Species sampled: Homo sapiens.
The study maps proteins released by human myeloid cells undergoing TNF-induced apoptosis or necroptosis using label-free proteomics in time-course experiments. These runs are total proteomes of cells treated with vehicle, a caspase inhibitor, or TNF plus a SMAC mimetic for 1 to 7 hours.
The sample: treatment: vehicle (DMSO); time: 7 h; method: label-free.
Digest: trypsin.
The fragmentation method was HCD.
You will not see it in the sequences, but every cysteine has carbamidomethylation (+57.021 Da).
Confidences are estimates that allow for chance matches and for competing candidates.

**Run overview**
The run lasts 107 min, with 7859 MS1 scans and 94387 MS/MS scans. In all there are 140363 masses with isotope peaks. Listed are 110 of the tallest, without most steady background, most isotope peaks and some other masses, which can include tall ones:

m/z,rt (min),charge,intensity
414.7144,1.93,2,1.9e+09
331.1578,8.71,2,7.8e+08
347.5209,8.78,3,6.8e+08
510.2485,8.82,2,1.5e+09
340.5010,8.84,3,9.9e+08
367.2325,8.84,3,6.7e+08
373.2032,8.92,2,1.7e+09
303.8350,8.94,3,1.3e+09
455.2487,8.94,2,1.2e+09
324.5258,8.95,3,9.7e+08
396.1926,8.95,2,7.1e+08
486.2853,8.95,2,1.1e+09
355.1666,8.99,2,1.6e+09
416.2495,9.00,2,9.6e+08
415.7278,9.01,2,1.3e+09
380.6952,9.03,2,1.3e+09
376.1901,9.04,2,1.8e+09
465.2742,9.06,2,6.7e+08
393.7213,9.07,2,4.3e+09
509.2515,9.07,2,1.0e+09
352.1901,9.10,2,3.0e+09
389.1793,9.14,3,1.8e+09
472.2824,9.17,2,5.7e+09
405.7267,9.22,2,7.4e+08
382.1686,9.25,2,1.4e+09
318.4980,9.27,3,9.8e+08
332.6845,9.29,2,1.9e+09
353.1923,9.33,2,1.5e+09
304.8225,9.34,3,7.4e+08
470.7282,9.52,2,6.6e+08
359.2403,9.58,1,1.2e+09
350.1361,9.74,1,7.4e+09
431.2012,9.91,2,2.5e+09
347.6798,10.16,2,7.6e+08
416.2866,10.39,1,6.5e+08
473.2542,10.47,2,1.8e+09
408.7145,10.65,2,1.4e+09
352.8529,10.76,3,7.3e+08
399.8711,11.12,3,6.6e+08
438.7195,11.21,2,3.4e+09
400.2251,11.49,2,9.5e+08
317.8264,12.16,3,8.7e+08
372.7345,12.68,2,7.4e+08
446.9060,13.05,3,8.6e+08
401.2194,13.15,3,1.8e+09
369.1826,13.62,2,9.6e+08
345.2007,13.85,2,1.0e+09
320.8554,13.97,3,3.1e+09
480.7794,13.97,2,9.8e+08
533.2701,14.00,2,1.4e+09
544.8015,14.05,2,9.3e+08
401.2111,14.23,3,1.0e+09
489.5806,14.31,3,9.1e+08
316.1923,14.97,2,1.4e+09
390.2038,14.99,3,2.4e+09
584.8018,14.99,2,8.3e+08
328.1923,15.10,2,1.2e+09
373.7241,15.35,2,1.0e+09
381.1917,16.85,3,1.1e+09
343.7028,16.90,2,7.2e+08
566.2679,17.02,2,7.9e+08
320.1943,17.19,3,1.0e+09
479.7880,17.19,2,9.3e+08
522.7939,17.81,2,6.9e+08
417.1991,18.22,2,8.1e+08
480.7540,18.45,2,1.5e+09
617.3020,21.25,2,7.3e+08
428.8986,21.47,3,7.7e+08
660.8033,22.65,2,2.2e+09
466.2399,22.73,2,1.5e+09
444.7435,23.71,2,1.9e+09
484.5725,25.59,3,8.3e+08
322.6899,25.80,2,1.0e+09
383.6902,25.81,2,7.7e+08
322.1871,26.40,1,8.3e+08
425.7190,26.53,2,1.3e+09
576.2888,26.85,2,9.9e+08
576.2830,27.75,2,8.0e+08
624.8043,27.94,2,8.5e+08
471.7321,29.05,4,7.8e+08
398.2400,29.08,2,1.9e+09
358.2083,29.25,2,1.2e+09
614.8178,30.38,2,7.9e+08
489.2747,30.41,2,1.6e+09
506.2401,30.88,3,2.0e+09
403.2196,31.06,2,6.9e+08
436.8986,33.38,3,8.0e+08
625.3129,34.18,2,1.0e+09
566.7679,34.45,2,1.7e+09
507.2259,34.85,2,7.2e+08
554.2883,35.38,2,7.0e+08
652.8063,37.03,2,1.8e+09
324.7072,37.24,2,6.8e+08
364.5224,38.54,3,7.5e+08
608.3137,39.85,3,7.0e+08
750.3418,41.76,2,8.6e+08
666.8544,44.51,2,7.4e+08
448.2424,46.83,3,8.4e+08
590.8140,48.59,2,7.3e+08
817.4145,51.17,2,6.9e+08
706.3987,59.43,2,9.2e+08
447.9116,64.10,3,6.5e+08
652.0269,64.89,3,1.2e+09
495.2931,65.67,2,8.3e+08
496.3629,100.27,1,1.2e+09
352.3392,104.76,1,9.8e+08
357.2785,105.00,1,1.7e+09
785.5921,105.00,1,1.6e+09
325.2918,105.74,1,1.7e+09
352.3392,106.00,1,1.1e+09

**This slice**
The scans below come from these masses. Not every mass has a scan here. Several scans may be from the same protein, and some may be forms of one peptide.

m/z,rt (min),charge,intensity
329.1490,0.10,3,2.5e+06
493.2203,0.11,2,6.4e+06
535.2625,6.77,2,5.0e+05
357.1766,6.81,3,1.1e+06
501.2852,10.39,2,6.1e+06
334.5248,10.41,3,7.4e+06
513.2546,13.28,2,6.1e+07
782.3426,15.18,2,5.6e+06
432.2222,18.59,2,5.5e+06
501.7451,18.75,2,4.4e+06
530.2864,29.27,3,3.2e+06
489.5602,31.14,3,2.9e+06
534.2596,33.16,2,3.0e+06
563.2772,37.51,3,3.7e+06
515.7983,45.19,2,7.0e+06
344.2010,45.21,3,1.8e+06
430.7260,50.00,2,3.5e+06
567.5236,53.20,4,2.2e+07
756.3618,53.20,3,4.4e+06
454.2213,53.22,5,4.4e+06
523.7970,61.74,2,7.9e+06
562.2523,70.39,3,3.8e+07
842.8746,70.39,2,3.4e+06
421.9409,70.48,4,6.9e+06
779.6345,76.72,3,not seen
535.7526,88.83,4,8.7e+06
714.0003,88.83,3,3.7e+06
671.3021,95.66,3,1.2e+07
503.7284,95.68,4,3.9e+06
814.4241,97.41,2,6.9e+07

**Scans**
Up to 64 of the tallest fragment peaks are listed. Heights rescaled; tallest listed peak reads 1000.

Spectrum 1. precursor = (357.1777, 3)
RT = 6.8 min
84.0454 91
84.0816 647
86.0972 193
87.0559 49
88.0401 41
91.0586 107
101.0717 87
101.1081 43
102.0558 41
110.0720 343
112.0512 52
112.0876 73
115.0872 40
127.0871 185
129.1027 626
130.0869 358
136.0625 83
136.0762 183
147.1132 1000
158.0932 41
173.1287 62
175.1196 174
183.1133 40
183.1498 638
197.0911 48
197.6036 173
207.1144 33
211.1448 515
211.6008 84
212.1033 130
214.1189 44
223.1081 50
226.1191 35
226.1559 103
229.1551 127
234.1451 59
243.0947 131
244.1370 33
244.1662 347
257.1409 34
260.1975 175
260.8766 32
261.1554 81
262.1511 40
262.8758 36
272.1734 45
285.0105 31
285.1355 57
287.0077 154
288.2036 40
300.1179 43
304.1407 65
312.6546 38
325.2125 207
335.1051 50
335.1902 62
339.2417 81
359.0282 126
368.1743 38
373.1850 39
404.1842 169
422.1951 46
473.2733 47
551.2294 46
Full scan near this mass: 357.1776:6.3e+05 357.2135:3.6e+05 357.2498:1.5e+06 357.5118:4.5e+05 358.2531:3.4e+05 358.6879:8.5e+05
Peak assignments:
ion	m/z
imm(Q-NH3)	84.0454
imm(K-NH3)	84.0816
imm(N)	87.0559
imm(Q)	101.0717
imm(K)	101.1081
imm(H)	110.0720
y1-H2O	129.1027
y1-NH3	130.0869
y1	147.1132
b3++	211.6008
y2	234.1451
a2	257.1409
b2	285.1355
b5++	304.1407
y3	335.1902
b6++	368.1743
b3-H2O	404.1842
b3	422.1951
Suggested sequence: HFHANQTSK, almost certain, 99%
Source protein: Selenocysteine lyase (SCLY, Q96I15)

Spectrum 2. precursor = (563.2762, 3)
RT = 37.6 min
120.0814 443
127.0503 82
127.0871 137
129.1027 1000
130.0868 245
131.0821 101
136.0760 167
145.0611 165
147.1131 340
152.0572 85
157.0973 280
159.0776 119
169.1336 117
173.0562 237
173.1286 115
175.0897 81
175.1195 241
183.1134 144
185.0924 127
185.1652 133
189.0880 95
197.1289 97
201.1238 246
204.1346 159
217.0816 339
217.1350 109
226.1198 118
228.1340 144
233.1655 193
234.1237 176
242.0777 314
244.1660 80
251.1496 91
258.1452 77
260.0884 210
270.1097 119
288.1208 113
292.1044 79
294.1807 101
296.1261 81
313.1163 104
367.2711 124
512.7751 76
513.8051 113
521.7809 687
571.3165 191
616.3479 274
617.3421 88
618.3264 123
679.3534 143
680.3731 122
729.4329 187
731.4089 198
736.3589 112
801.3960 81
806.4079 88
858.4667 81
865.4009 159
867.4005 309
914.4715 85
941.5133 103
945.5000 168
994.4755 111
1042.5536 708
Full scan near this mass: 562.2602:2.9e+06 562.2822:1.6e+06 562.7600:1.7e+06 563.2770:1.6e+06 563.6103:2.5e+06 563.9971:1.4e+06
Peak assignments:
ion	m/z
y1-H2O	129.1027
y1-NH3	130.0868
a2	145.0611
y1	147.1131
b2	173.0562
b3-H2O	242.0777
y2	244.1660
b3	260.0884
int ASE-H2O	270.1097
int ASE	288.1208
b4-H2O	313.1163
y9-H2O++	512.7751
y9++	521.7809
y10++	571.3165
y5	616.3479
y12++	679.3534
y6	729.4329
y7	858.4667
y8	945.5000
y9	1042.5536
Suggested sequence: DGSASEVPSELSERPK, almost certain, 99%
Source protein: Small integral membrane protein 26 (SMIM26, A0A096LP01)

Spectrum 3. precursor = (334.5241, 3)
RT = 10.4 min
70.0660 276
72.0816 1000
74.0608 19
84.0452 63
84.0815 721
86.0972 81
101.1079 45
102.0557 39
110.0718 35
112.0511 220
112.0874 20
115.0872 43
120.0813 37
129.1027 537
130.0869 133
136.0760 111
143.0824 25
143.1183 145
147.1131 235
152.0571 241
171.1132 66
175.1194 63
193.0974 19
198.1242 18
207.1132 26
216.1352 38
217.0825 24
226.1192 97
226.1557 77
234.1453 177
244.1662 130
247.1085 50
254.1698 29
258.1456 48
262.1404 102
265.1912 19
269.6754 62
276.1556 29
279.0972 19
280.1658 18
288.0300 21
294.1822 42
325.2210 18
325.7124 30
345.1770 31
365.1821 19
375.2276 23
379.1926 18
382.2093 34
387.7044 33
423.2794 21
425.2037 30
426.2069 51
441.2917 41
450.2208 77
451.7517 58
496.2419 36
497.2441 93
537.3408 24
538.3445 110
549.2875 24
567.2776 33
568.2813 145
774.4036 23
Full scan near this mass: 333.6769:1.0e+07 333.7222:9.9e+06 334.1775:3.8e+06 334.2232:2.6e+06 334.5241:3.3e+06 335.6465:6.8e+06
Peak assignments:
ion	m/z
imm(P)	70.0660
imm(V)	72.0816
y1++	74.0608
imm(E-H2O)	84.0452
imm(K-NH3)	84.0815
imm(K)	101.1079
imm(E)	102.0557
y1-H2O	129.1027
y1-NH3	130.0869
y1	147.1131
y2-H2O	216.1352
y2	234.1453
b3	325.2210
y3-H2O	345.1770
y7-NH3++	379.1926
y7++	387.7044
y4	450.2208
y8++	451.7517
y5	549.2875
y7	774.4036
Suggested sequence: VKPQVSESK, almost certain, 99%
Source protein: Acyl-coenzyme A thioesterase 8 (ACOT8, O14734)

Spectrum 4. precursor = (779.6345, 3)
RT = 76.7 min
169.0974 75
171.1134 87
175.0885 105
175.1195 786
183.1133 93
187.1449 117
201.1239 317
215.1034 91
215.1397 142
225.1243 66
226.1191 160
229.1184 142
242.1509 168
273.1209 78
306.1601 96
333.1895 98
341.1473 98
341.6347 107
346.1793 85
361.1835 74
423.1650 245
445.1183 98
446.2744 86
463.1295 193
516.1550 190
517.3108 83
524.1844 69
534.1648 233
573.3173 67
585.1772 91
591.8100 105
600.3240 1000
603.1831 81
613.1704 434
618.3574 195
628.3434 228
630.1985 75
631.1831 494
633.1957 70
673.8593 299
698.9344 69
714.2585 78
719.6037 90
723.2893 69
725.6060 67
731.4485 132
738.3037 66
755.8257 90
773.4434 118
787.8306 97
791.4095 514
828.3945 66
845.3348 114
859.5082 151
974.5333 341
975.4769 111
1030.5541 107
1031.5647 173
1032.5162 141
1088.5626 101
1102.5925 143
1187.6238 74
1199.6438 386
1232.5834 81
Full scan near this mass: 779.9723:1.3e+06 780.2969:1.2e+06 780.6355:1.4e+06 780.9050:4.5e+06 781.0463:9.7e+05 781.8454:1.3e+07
Peak assignments: nothing assigned
Suggested sequence: unknown

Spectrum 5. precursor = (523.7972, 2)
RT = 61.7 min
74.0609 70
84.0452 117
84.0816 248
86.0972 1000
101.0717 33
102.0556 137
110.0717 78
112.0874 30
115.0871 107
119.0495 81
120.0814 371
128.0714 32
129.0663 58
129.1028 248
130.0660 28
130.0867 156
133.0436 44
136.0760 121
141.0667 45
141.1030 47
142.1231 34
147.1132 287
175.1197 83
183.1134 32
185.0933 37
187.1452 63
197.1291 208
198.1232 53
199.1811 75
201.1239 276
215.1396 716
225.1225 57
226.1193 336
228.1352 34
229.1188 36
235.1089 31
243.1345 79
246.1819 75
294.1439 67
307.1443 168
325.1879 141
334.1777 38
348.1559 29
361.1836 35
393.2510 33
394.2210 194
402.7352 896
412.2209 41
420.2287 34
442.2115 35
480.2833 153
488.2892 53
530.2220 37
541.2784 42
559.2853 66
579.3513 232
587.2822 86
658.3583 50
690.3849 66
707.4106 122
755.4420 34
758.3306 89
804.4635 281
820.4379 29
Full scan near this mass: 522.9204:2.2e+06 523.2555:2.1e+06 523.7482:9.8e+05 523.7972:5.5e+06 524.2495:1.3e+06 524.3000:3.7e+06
Peak assignments:
ion	m/z
imm(E-H2O)	84.0452
imm(K-NH3)	84.0816
imm(L/I)	86.0972
imm(Q)	101.0717
a1	102.0556
imm(F)	120.0814
y1-H2O	129.1028
y1-NH3	130.0867
y1	147.1132
int PQ-CO	198.1232
a2	215.1396
b2-H2O	225.1225
int PQ	226.1193
int QV	228.1352
int SF	235.1089
b2	243.1345
y2	246.1819
int PQV	325.1879
int VSF	334.1777
y3	393.2510
y7-NH3++	394.2210
y7++	402.7352
int PQVS	412.2209
y4	480.2833
int PQVSF	559.2853
y5	579.3513
int PQVSFV	658.3583
y6-NH3	690.3849
y6	707.4106
y7	804.4635
Suggested sequence: ELPQVSFVK, almost certain, 99%
Source protein: Glutaredoxin-3 (GLRX3, O76003)

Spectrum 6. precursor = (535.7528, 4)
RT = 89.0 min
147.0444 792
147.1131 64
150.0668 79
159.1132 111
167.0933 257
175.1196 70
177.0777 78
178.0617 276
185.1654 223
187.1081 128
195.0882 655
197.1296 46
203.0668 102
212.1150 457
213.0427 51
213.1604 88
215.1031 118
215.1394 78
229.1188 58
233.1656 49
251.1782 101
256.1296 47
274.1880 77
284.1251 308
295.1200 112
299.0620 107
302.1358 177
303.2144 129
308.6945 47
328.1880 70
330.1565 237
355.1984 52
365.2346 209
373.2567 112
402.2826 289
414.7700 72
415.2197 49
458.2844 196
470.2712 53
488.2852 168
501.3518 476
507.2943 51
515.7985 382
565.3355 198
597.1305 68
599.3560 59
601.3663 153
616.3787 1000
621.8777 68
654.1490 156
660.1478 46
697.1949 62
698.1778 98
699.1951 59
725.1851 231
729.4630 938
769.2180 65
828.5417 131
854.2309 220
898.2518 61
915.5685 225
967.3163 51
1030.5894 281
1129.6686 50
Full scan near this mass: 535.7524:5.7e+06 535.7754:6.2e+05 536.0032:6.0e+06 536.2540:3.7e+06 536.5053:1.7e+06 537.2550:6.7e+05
Peak assignments:
ion	m/z
y1	147.1131
int SV-CO	159.1132
a2	167.0933
b2-H2O	177.0777
int LV-CO	185.1654
int SV	187.1081
b2	195.0882
int DS	203.0668
int LV	213.1604
int VD	215.1031
int LD	229.1188
y4++	251.1782
int VDS-H2O	284.1251
int VDS	302.1358
y2	303.2144
y5++	308.6945
int LVD	328.1880
a3	330.1565
y6++	365.2346
y3	402.2826
y7++	414.7700
int LVDS	415.2197
y8++	458.2844
int DVVR	470.2712
y4	501.3518
y9-NH3++	507.2943
y9++	515.7985
y10++	565.3355
y5-NH3	599.3560
y5	616.3787
y11++	621.8777
b6	698.1778
y6	729.4630
b7	769.2180
y7	828.5417
b8	898.2518
y8	915.5685
y9	1030.5894
y10	1129.6686
Suggested sequence: GHYTEGAELVDSVLDVVRK with an iron(III) ion in place of three protons (+52.911 Da); the site is not settled, highly likely, 90%
Source protein: Tubulin beta chain (TUBB, P07437) (or a close relative)

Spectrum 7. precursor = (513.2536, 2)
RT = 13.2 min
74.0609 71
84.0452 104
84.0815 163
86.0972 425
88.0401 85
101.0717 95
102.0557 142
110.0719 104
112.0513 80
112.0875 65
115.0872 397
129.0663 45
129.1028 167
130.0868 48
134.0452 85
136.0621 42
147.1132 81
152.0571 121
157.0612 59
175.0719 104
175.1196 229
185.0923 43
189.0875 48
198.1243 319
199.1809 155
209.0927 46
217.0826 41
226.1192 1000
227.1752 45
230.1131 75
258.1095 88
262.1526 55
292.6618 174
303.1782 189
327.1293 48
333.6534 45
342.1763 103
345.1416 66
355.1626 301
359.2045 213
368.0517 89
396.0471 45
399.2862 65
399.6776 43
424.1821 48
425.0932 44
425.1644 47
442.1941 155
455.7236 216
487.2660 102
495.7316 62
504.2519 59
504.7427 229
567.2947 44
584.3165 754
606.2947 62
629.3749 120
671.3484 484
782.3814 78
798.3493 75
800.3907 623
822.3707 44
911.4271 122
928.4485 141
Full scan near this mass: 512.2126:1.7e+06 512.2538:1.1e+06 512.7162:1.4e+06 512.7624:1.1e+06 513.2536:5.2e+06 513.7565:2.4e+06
Peak assignments:
ion	m/z
imm(E-H2O)	84.0452
imm(Q)	101.0717
imm(E)	102.0557
imm(R-NH3)	112.0875
int GA	129.0663
y1	175.1196
int SP	185.0923
int ES-CO	189.0875
a2	198.1243
b2-NH3	209.0927
int ES	217.0826
b2	226.1192
int QE-CO	230.1131
int QE	258.1095
y2	262.1526
y6++	292.6618
int QES-H2O	327.1293
y3-NH3	342.1763
int QES	345.1416
b3	355.1626
y3	359.2045
b4-H2O	424.1821
b4-NH3	425.1644
b4	442.1941
y9-H2O++	455.7236
y5	487.2660
precursor-H2O++	504.2519
precursor-NH3++	504.7427
y6-NH3	567.2947
y6	584.3165
y7	671.3484
y8-H2O	782.3814
y8	800.3907
y9-NH3	911.4271
y9	928.4485
Suggested sequence: PQESPGAPSR, almost certain, 99%
Source protein: Protein FAM162A (FAM162A, Q96A26)

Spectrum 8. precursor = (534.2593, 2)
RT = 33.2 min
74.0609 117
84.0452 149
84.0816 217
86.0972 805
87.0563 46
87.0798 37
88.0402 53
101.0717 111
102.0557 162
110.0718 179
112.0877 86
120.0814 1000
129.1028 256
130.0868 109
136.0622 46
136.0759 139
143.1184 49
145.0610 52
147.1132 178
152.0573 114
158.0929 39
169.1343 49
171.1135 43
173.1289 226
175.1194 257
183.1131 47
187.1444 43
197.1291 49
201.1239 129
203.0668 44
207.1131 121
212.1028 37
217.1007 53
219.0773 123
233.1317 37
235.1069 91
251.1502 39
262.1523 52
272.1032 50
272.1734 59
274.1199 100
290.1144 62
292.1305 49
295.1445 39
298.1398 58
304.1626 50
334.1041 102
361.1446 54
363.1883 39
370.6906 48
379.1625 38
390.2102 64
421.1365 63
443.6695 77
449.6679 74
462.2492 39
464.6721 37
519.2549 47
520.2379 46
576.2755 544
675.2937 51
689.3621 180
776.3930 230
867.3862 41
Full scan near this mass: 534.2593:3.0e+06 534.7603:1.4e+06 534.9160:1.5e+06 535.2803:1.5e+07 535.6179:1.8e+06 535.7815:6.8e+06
Peak assignments:
ion	m/z
imm(E-H2O)	84.0452
imm(L/I)	86.0972
imm(Q)	101.0717
imm(E)	102.0557
imm(R-NH3)	112.0877
imm(F)	120.0814
int LG-CO	143.1184
b2	145.0610
y1-NH3	158.0929
int LG	171.1135
int SL-CO	173.1289
y1	175.1194
int SL-H2O	183.1131
int SL	201.1239
int SF-CO	207.1131
int SF	235.1069
y2	262.1523
b3-H2O	274.1199
b3	292.1305
b4	379.1625
y3	390.2102
y4	519.2549
y5	576.2755
y6	689.3621
y7	776.3930
Suggested sequence: GSFSLGEQSR, almost certain, 99%
Source protein: DDB1- and CUL4-associated factor 11 (DCAF11, Q8TEB1)

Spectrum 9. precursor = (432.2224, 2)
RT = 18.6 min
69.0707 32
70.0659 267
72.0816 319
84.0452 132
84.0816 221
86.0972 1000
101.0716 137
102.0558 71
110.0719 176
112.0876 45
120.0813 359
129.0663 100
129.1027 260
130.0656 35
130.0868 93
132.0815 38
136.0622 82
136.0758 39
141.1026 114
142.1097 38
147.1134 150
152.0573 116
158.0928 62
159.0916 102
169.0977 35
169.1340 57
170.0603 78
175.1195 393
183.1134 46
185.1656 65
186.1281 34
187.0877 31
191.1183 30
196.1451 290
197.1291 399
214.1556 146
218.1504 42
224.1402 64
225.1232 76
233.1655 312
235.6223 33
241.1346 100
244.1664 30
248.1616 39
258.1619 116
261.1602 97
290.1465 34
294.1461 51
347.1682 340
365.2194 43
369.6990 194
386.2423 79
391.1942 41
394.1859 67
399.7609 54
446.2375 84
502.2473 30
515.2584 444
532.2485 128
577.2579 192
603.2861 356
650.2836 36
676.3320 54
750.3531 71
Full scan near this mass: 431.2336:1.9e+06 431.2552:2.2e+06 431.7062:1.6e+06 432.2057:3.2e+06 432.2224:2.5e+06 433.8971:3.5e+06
Peak assignments:
ion	m/z
imm(Q-NH3)	84.0452
imm(L/I)	86.0972
imm(Q)	101.0716
imm(R-NH3)	112.0876
imm(F)	120.0813
y1-NH3	158.0928
y1	175.1195
a2	233.1655
b2	261.1602
y2	290.1465
b5	446.2375
y5	532.2485
y6	603.2861
y7	750.3531
Suggested sequence: IFAGGQDR, almost certain, 99%
Source protein: Poly(rC)-binding protein 2 (PCBP2, Q15366)

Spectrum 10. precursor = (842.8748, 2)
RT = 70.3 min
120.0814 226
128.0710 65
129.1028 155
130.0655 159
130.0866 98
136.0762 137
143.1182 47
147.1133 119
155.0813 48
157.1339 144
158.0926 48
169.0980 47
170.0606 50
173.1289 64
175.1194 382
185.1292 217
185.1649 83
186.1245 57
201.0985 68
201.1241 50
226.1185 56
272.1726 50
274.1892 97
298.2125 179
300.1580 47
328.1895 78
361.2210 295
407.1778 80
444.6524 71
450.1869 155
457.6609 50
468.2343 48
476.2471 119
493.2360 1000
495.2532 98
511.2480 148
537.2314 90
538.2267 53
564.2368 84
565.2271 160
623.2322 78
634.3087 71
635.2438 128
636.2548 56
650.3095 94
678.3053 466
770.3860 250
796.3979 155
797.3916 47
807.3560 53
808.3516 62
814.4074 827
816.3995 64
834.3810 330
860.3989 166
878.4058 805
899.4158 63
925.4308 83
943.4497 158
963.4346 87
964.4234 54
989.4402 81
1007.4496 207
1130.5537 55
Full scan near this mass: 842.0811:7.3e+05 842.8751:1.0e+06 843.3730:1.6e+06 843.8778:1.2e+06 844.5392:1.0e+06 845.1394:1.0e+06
Peak assignments:
ion	m/z
a2	157.1339
y1-NH3	158.0926
y1	175.1194
b2	185.1292
y2	274.1892
b3	298.2125
y3	361.2210
y4	476.2471
b5	565.2271
a6	650.3095
b6	678.3053
b7	807.3560
y8-CH4SO	814.4074
y8-H2O	860.3989
y8	878.4058
y9-CH4SO	943.4497
y9-H2O	989.4402
y9	1007.4496
Suggested sequence: AILVDLEPGTM[Oxidation]DSVR with an iron(III) ion in place of three protons (+52.911 Da) (unlocalised), highly likely, 85%
Source protein: Tubulin beta chain (TUBB, P07437) (or a close relative)

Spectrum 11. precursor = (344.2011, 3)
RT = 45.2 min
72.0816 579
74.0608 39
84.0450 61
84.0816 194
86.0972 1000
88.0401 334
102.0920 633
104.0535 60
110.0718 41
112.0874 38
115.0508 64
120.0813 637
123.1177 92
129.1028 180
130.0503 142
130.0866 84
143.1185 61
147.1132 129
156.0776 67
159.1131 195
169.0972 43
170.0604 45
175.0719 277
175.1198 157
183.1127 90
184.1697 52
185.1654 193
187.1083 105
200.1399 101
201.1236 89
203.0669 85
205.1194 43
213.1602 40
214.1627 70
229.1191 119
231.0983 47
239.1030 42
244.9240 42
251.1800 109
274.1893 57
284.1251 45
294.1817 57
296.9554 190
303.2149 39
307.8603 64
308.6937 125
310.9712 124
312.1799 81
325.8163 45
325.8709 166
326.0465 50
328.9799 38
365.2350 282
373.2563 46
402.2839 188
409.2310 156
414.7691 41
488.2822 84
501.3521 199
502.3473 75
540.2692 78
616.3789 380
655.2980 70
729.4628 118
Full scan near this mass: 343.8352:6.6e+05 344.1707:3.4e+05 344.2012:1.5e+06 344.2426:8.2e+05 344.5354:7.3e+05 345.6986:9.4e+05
Compared with scan 6, the neutral mass is about 1109.40 Da lighter. Recurring here: scan 6's y3, y4, y4++, y5, y5++, y6, y6++ and y7++.
Peak assignments:
ion	m/z
imm(V)	72.0816
y1++	74.0608
imm(K-NH3)	84.0816
imm(L/I)	86.0972
a1	88.0401
imm(R-NH3)	112.0874
y1-H2O	129.1028
y1-NH3	130.0866
y1	147.1132
int SV-CO	159.1131
int SV-H2O	169.0972
a2	175.0719
int VL-CO	185.1654
int SV	187.1083
int LD-CO	201.1236
b2	203.0669
int VL	213.1602
int LD	229.1191
y4++	251.1800
b3-H2O	284.1251
y2	303.2149
y5++	308.6937
y6++	365.2350
y3	402.2839
y7++	414.7691
y4	501.3521
y5	616.3789
y6	729.4628
Suggested sequence: DSVLDVVRK, almost certain, 99%
Source protein: Tubulin beta chain (TUBB, P07437) (or a close relative)

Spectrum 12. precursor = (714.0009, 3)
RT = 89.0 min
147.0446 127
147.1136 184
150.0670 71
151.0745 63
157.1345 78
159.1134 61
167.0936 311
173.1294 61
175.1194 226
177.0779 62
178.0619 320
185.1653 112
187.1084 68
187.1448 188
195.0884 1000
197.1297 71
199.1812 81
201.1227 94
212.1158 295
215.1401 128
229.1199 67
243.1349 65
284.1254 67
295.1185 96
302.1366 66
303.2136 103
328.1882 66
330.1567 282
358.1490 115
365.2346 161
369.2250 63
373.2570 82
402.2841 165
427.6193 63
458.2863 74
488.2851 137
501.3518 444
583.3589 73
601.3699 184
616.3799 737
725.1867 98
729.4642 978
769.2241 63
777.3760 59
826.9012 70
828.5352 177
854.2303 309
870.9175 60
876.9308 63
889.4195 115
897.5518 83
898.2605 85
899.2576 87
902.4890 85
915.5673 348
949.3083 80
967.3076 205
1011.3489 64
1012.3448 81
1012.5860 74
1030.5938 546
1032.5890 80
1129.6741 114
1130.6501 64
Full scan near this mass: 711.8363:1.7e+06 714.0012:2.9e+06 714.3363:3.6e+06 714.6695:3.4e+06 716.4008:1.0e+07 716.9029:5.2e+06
Same neutral mass as scan 6, in a different charge state and at about the same time. Shared peaks include scan 6's y5, y6, y6++, y7, y8, y8++, y9 and y10.
Peak assignments:
ion	m/z
y1	147.1136
int SV-CO	159.1134
a2	167.0936
b2-H2O	177.0779
int SV	187.1084
b2	195.0884
int LD-CO	201.1227
int EL-CO	215.1401
int LD	229.1199
int EL	243.1349
int VDS-H2O	284.1254
int VDS	302.1366
y2	303.2136
int LVD	328.1882
a3	330.1567
b3	358.1490
y6++	365.2346
y3	402.2841
y8++	458.2863
y4	501.3518
y5	616.3799
y6	729.4642
y7	828.5352
y8-H2O	897.5518
b8	898.2605
b8 M+1	899.2576
y8	915.5673
b9	1011.3489
y9-H2O	1012.5860
y9	1030.5938
y10	1129.6741
Suggested sequence: GHYTEGAELVDSVLDVVRK with an iron(III) ion in place of three protons (+52.911 Da) (unlocalised), highly likely, 90%
Source protein: Tubulin beta chain (TUBB, P07437) (or a close relative)

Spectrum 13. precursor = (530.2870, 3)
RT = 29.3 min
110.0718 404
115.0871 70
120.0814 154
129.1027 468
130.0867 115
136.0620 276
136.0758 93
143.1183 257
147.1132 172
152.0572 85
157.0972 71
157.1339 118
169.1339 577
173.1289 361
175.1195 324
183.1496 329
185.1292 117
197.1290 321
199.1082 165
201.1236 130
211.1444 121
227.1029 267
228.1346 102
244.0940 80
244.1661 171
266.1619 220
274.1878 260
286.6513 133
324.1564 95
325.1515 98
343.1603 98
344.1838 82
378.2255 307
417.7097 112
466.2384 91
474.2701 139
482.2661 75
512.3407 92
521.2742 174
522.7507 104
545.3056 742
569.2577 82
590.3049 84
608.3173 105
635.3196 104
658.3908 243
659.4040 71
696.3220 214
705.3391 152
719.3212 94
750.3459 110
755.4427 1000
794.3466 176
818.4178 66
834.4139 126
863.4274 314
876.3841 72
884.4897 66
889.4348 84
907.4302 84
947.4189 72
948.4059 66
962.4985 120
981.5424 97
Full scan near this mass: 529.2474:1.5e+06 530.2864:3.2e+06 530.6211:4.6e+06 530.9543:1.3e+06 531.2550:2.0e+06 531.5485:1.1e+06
Peak assignments:
ion	m/z
imm(H)	110.0718
y1	175.1195
b2	266.1619
y2	274.1878
int PEP	324.1564
int PGST	343.1603
b7-H2O++	344.1838
y7++	378.2255
b8++	417.7097
b9++	466.2384
y4	474.2701
y9-H2O++	482.2661
y5	545.3056
int PGSTPE	569.2577
b6-H2O	590.3049
b6	608.3173
y6	658.3908
y7	755.4427
b8	834.4139
y8	884.4897
y9	981.5424
Suggested sequence: HKPGSTPEPIAAEVR, almost certain, 99%
Source protein: Kinetochore-associated protein 1 (KNTC1, P50748)

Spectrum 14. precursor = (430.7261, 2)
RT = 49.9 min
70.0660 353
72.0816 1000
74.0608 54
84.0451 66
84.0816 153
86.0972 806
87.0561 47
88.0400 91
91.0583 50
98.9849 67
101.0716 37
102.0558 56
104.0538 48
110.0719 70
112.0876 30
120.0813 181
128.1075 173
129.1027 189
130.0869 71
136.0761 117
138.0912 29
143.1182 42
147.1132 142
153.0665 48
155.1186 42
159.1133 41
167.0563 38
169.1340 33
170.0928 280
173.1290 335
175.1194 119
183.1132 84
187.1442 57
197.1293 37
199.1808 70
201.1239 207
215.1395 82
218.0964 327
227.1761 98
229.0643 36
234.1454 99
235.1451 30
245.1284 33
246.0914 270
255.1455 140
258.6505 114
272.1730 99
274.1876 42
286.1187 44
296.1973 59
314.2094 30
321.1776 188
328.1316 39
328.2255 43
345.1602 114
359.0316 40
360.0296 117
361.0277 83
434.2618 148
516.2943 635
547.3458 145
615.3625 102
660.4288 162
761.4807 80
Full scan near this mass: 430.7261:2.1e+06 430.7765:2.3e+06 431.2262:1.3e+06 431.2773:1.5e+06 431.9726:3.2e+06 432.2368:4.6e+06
Peak assignments:
ion	m/z
imm(P)	70.0660
imm(V)	72.0816
a1	87.0561
imm(M)	104.0538
imm(R-NH3)	112.0876
imm(F)	120.0813
int VP-CO	169.1340
y1	175.1194
int VP	197.1293
a2	218.0964
b2-NH3	229.0643
int PF	245.1284
b2	246.0914
y2-NH3	255.1455
y4++	258.6505
y2	272.1730
b3-NH3	328.1316
b3	345.1602
y4	516.2943
y5	615.3625
Suggested sequence: NMVPFPR, more likely than not, 75%
Source protein: Tubulin beta chain (TUBB, P07437) (or a close relative), if the peptide is right

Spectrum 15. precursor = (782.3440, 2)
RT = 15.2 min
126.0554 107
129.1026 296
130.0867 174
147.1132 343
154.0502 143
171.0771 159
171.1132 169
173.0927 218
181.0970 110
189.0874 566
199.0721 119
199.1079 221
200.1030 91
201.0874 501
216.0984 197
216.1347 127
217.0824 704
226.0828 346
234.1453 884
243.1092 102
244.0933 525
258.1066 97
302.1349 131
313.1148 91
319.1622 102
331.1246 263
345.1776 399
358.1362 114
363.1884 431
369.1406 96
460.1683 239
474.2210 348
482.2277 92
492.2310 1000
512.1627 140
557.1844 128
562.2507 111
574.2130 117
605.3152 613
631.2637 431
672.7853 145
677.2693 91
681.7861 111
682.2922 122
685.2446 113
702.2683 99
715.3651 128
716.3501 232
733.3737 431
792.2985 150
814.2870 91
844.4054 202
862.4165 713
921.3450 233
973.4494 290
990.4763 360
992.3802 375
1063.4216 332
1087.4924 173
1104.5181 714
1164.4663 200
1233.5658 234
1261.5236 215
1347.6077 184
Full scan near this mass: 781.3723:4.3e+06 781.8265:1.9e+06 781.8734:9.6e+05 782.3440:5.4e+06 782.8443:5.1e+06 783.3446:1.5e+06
Peak assignments:
ion	m/z
y1-H2O	129.1026
y1-NH3	130.0867
y1	147.1132
a2	189.0874
b2-H2O	199.0721
int EN-CO	216.0984
y2-H2O	216.1347
b2	217.0824
int EN-H2O	226.0828
y2	234.1453
int NQ	243.1092
int EN	244.0933
int QE	258.1066
b3-H2O	313.1148
b3	331.1246
y3-H2O	345.1776
int NEN	358.1362
y3	363.1884
b4	460.1683
y4-H2O	474.2210
y4	492.2310
b5-NH3	557.1844
b5	574.2130
y5	605.3152
b6-NH3	685.2446
b6	702.2683
y6-H2O	715.3651
y6-NH3	716.3501
y6	733.3737
b7-NH3	814.2870
y7-H2O	844.4054
y7	862.4165
y8-NH3	973.4494
y8	990.4763
y9-NH3	1087.4924
y9	1104.5181
y10	1233.5658
y11	1347.6077
Suggested sequence: SENENQEQIEESK, almost certain, 99%
Source protein: Protein disulfide-isomerase TMX3 (TMX3, Q96JJ7)

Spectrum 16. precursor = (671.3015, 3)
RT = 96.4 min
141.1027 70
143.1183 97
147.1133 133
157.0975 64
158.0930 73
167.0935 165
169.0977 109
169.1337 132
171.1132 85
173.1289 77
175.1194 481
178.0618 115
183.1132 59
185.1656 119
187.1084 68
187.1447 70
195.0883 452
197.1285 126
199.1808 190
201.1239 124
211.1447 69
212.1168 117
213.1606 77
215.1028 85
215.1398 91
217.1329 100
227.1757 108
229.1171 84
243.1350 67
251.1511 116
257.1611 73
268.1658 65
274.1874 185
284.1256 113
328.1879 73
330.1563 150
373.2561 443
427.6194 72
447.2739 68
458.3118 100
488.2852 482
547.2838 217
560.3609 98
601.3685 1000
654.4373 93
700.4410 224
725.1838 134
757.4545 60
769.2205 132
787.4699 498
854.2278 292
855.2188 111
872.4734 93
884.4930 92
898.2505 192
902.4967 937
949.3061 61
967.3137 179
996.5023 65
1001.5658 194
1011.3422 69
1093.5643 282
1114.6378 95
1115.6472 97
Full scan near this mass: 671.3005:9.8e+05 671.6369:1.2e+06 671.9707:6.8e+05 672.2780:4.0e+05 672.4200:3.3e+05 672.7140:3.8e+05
Against scan 12, this peptide measures about 128.10 Da lighter. Recurring here: scan 12's b2, b8 and b9. Shifted by that mass: that scan's y2 to 175.1194 (y1 here), y3 to 274.1874 (y2 here), y4 to 373.2561 (y3 here), y5 to 488.2852 (y4 here), y6 to 601.3685 (y5 here).
Peak assignments:
ion	m/z
y1-NH3	158.0930
a2	167.0935
int SV-H2O	169.0977
y1	175.1194
int LV-CO	185.1656
int SV	187.1084
b2	195.0883
int LD-CO	201.1239
int LV	213.1606
int VD	215.1028
int EL-CO	215.1398
int LD	229.1171
int EL	243.1350
y2-NH3	257.1611
y2	274.1874
int LVD	328.1879
a3	330.1563
y3	373.2561
y4	488.2852
y5	601.3685
y6	700.4410
b7	769.2205
y7	787.4699
y8-H2O	884.4930
b8	898.2505
y8	902.4967
y9	1001.5658
b9	1011.3422
y10	1114.6378
y10 M+1	1115.6472
Suggested sequence: GHYTEGAELVDSVLDVVR with an iron(III) ion in place of three protons (+52.911 Da) (unlocalised), highly likely, 90%
Source protein: Tubulin beta chain (TUBB, P07437) (or a close relative)

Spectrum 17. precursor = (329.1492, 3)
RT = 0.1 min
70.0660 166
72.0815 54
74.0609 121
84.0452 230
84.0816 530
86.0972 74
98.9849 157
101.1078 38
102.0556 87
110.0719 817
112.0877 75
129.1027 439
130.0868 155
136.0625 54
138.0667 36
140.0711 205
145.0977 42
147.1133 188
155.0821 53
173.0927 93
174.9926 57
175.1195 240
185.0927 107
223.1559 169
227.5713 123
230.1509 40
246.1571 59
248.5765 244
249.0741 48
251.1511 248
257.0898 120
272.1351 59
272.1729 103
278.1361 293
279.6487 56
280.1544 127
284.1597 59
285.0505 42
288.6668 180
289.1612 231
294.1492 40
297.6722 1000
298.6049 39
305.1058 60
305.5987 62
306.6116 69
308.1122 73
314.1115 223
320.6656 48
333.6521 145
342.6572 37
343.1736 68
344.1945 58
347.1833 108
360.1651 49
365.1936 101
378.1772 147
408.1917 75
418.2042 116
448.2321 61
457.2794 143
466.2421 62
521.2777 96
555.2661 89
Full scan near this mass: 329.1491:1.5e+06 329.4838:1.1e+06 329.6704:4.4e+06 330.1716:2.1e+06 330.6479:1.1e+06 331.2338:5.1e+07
Peak assignments:
ion	m/z
imm(T)	74.0609
imm(E-H2O)	84.0452
a1	102.0556
imm(H)	110.0719
imm(R-NH3)	112.0877
y1	175.1195
y2-NH3	272.1351
y4++	278.1361
y2	289.1612
y5-H2O++	333.6521
y5++	342.6572
y6++	378.1772
y3	418.2042
y4	555.2661
Suggested sequence: ETAEHENR, almost certain, 99%
Source protein: Equilibrative nucleobase transporter 1 (SLC43A3, Q8NBI5)

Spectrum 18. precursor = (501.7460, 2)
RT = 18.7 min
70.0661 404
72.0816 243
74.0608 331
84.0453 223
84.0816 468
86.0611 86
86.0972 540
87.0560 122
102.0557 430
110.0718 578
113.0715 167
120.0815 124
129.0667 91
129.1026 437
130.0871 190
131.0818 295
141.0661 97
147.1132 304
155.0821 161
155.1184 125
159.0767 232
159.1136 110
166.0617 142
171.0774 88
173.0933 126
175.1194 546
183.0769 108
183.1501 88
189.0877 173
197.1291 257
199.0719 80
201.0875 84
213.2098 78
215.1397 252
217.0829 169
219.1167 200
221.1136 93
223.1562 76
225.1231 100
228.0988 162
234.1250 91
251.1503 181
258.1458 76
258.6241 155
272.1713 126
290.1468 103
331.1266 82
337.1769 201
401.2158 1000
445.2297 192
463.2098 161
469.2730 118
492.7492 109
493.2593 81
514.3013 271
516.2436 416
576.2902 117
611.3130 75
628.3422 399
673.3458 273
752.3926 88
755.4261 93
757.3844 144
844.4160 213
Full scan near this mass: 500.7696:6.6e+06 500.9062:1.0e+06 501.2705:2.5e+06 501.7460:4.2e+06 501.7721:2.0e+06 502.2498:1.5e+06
Peak assignments:
ion	m/z
imm(P)	70.0661
imm(T)	74.0608
imm(E-H2O)	84.0453
imm(L/I)	86.0972
imm(N)	87.0560
imm(E)	102.0557
a2	131.0818
b2-H2O	141.0661
b2	159.0767
y1	175.1194
b3-H2O	228.0988
int SEN	331.1266
y3	401.2158
y4	514.3013
y5-NH3	611.3130
y5	628.3422
y6	757.3844
y7	844.4160
Suggested sequence: GTSENLPER, almost certain, 99%
Source protein: Large neutral amino acids transporter small subunit 3 (SLC43A1, O75387)

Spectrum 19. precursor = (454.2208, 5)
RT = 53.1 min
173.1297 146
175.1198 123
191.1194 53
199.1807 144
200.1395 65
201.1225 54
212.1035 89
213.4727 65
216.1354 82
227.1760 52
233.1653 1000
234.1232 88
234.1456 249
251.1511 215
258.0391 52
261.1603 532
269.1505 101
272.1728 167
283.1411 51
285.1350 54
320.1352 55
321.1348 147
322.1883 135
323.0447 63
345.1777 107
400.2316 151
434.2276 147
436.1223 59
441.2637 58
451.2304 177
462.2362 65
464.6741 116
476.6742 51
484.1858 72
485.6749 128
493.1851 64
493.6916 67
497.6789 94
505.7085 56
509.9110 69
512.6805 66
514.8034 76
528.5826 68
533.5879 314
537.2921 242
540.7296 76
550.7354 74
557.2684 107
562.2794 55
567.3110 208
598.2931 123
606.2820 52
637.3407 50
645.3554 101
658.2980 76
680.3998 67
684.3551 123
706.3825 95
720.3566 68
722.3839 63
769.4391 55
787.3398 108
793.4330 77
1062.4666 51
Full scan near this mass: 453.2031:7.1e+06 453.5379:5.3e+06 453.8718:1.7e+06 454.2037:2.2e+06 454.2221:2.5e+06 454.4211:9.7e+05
Peak assignments:
ion	m/z
y1	175.1198
b2	251.1511
y4++	269.1505
y2	272.1728
b3	322.1883
y3	400.2316
b4	451.2304
y7-H2O++	462.2362
y11+++	509.9110
b13+++	528.5826
y12+++	533.5879
y4	537.2921
y13+++	557.2684
b5	598.2931
y14+++	606.2820
y5	684.3551
Suggested sequence: LHAEFAAERDWEQFHQPR, almost certain, 99%
Source protein: dCTP pyrophosphatase 1 (DCTPP1, Q9H773)

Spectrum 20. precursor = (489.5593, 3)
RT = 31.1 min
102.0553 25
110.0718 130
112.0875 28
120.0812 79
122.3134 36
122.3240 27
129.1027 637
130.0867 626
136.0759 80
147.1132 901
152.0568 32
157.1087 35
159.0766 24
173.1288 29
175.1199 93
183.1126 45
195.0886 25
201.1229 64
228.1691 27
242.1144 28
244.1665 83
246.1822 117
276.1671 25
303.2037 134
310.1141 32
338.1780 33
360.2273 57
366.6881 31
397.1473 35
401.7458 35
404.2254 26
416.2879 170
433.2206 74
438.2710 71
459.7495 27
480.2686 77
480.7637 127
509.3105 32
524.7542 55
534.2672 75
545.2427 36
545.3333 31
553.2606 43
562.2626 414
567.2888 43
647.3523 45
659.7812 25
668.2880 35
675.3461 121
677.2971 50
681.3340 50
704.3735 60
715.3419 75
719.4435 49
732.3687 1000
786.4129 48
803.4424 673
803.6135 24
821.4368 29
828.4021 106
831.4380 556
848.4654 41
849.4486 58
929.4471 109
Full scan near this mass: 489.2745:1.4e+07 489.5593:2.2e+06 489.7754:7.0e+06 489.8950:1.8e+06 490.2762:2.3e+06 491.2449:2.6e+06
Peak assignments:
ion	m/z
imm(H)	110.0718
imm(R-NH3)	112.0875
imm(F)	120.0812
imm(Y)	136.0759
y1-H2O	157.1087
y1	175.1199
a2	201.1229
y2	276.1671
y3	404.2254
y8-H2O++	524.7542
y9-H2O++	553.2606
y9++	562.2626
y4	567.2888
y11-H2O++	668.2880
y11++	677.2971
y5	681.3340
y6	828.4021
y7	929.4471
Suggested sequence: LDDGHTFNYQTR, almost certain, 99%
Source protein: Neutral alpha-glucosidase AB (GANAB, Q14697)

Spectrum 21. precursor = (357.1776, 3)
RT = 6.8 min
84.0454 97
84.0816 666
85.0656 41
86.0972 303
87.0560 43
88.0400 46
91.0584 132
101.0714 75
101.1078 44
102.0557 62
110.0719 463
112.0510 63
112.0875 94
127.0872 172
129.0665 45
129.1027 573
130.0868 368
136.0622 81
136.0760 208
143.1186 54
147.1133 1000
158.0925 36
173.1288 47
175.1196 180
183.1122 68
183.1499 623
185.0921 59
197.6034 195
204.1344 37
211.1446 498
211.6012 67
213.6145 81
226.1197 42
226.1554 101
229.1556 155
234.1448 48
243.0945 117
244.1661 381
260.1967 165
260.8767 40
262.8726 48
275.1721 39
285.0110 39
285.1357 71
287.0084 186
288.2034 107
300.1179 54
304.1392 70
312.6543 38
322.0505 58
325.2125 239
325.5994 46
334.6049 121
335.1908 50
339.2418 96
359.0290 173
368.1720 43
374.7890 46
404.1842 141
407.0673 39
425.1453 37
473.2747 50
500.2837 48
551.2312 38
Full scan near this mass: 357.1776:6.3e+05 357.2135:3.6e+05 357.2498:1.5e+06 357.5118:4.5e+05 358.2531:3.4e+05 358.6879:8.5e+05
The same precursor as scan 1 and at about the same time. Recurring here: that scan's b2, b3++, b5++, b6++, y1, y2 and y3.
Peak assignments:
ion	m/z
imm(Q-NH3)	84.0454
imm(K-NH3)	84.0816
imm(N)	87.0560
imm(Q)	101.0714
imm(K)	101.1078
imm(H)	110.0719
y1-H2O	129.1027
y1-NH3	130.0868
y1	147.1133
b3++	211.6012
y2	234.1448
b2	285.1357
b5++	304.1392
y3	335.1908
b6++	368.1720
b3-H2O	404.1842
Suggested sequence: HFHANQTSK, almost certain, 99%
Source protein: Selenocysteine lyase (SCLY, Q96I15)

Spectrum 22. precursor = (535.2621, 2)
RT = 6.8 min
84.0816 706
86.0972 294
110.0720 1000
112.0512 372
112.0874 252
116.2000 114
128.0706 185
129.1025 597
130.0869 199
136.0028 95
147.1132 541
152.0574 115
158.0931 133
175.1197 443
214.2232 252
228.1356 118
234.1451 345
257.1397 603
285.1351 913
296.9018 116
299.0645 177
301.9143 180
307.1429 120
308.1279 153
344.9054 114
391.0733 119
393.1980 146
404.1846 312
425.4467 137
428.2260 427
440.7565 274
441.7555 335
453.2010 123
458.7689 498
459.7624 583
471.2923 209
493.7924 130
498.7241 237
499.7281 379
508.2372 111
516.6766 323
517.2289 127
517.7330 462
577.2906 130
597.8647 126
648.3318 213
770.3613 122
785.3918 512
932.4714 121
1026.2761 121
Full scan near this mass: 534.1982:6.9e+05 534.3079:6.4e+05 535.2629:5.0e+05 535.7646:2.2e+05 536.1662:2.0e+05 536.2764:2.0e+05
Same neutral mass as scan 21, in a different charge state and at about the same time. Recurring here: scan 21's b2, y1 and y2.
Peak assignments:
ion	m/z
imm(K-NH3)	84.0816
imm(H)	110.0720
y1-H2O	129.1025
y1-NH3	130.0869
y1	147.1132
y2	234.1451
a2	257.1397
b2	285.1351
y7++	393.1980
b3-H2O	404.1846
b8-H2O++	453.2010
y5	577.2906
y6	648.3318
y7	785.3918
Suggested sequence: HFHANQTSK, almost certain, 99%
Source protein: Selenocysteine lyase (SCLY, Q96I15)

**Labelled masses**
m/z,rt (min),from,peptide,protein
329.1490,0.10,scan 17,ETAEHENR,SLC43A3
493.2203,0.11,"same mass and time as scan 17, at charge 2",ETAEHENR,SLC43A3
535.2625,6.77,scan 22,HFHANQTSK,SCLY
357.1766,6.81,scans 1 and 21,HFHANQTSK,SCLY
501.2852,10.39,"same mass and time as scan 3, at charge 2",VKPQVSESK,ACOT8
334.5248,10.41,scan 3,VKPQVSESK,ACOT8
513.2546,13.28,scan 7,PQESPGAPSR,FAM162A
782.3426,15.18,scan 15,SENENQEQIEESK,TMX3
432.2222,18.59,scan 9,IFAGGQDR,PCBP2
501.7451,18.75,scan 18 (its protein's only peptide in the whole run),GTSENLPER,SLC43A1 (rests on one peptide)
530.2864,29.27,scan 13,HKPGSTPEPIAAEVR,KNTC1
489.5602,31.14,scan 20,LDDGHTFNYQTR,GANAB
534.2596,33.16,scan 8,GSFSLGEQSR,DCAF11
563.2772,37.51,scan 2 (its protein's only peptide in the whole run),DGSASEVPSELSERPK,SMIM26 (rests on one peptide)
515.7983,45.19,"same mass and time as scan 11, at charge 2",DSVLDVVRK,TUBB (or a close relative)
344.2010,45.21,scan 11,DSVLDVVRK,TUBB (or a close relative)
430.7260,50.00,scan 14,NMVPFPR (uncertain),"TUBB (or a close relative), if the peptide is right"
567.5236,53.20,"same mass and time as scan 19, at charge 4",LHAEFAAERDWEQFHQPR,DCTPP1
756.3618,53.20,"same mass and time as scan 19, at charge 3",LHAEFAAERDWEQFHQPR,DCTPP1
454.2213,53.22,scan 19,LHAEFAAERDWEQFHQPR,DCTPP1
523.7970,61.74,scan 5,ELPQVSFVK,GLRX3
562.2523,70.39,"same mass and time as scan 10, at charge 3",AILVDLEPGTM[Oxidation]DSVR with an iron(III) ion in place of three protons (+52.911 Da) (unlocalised),TUBB (or a close relative)
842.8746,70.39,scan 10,"AILVDLEPGTM[Oxidation]DSVR, carrying an iron(III) ion in place of three protons (+52.911 Da) at an undetermined site",TUBB (or a close relative)
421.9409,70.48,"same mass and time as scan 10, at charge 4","AILVDLEPGTM[Oxidation]DSVR plus an iron(III) ion in place of three protons (+52.911 Da), site not determined",TUBB (or a close relative)
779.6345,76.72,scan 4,no label,-
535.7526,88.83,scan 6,"GHYTEGAELVDSVLDVVRK plus an iron(III) ion in place of three protons (+52.911 Da), site not determined",TUBB (or a close relative)
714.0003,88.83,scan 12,GHYTEGAELVDSVLDVVRK with an iron(III) ion in place of three protons (+52.911 Da); the site is not settled,TUBB (or a close relative)
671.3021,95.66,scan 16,"GHYTEGAELVDSVLDVVR, carrying an iron(III) ion in place of three protons (+52.911 Da) at an undetermined site",TUBB (or a close relative)
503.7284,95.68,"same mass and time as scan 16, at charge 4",GHYTEGAELVDSVLDVVR with an iron(III) ion in place of three protons (+52.911 Da) (unlocalised),TUBB (or a close relative)
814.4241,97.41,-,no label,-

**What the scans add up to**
- Scans 6, 10, 11, 12 and 16: 4 peptides of Tubulin beta chain (TUBB, P07437). These scans cover residues 63-77 and 104-122 of its 444 residues. Each could also come from a close relative. Scan 14 may belong here too.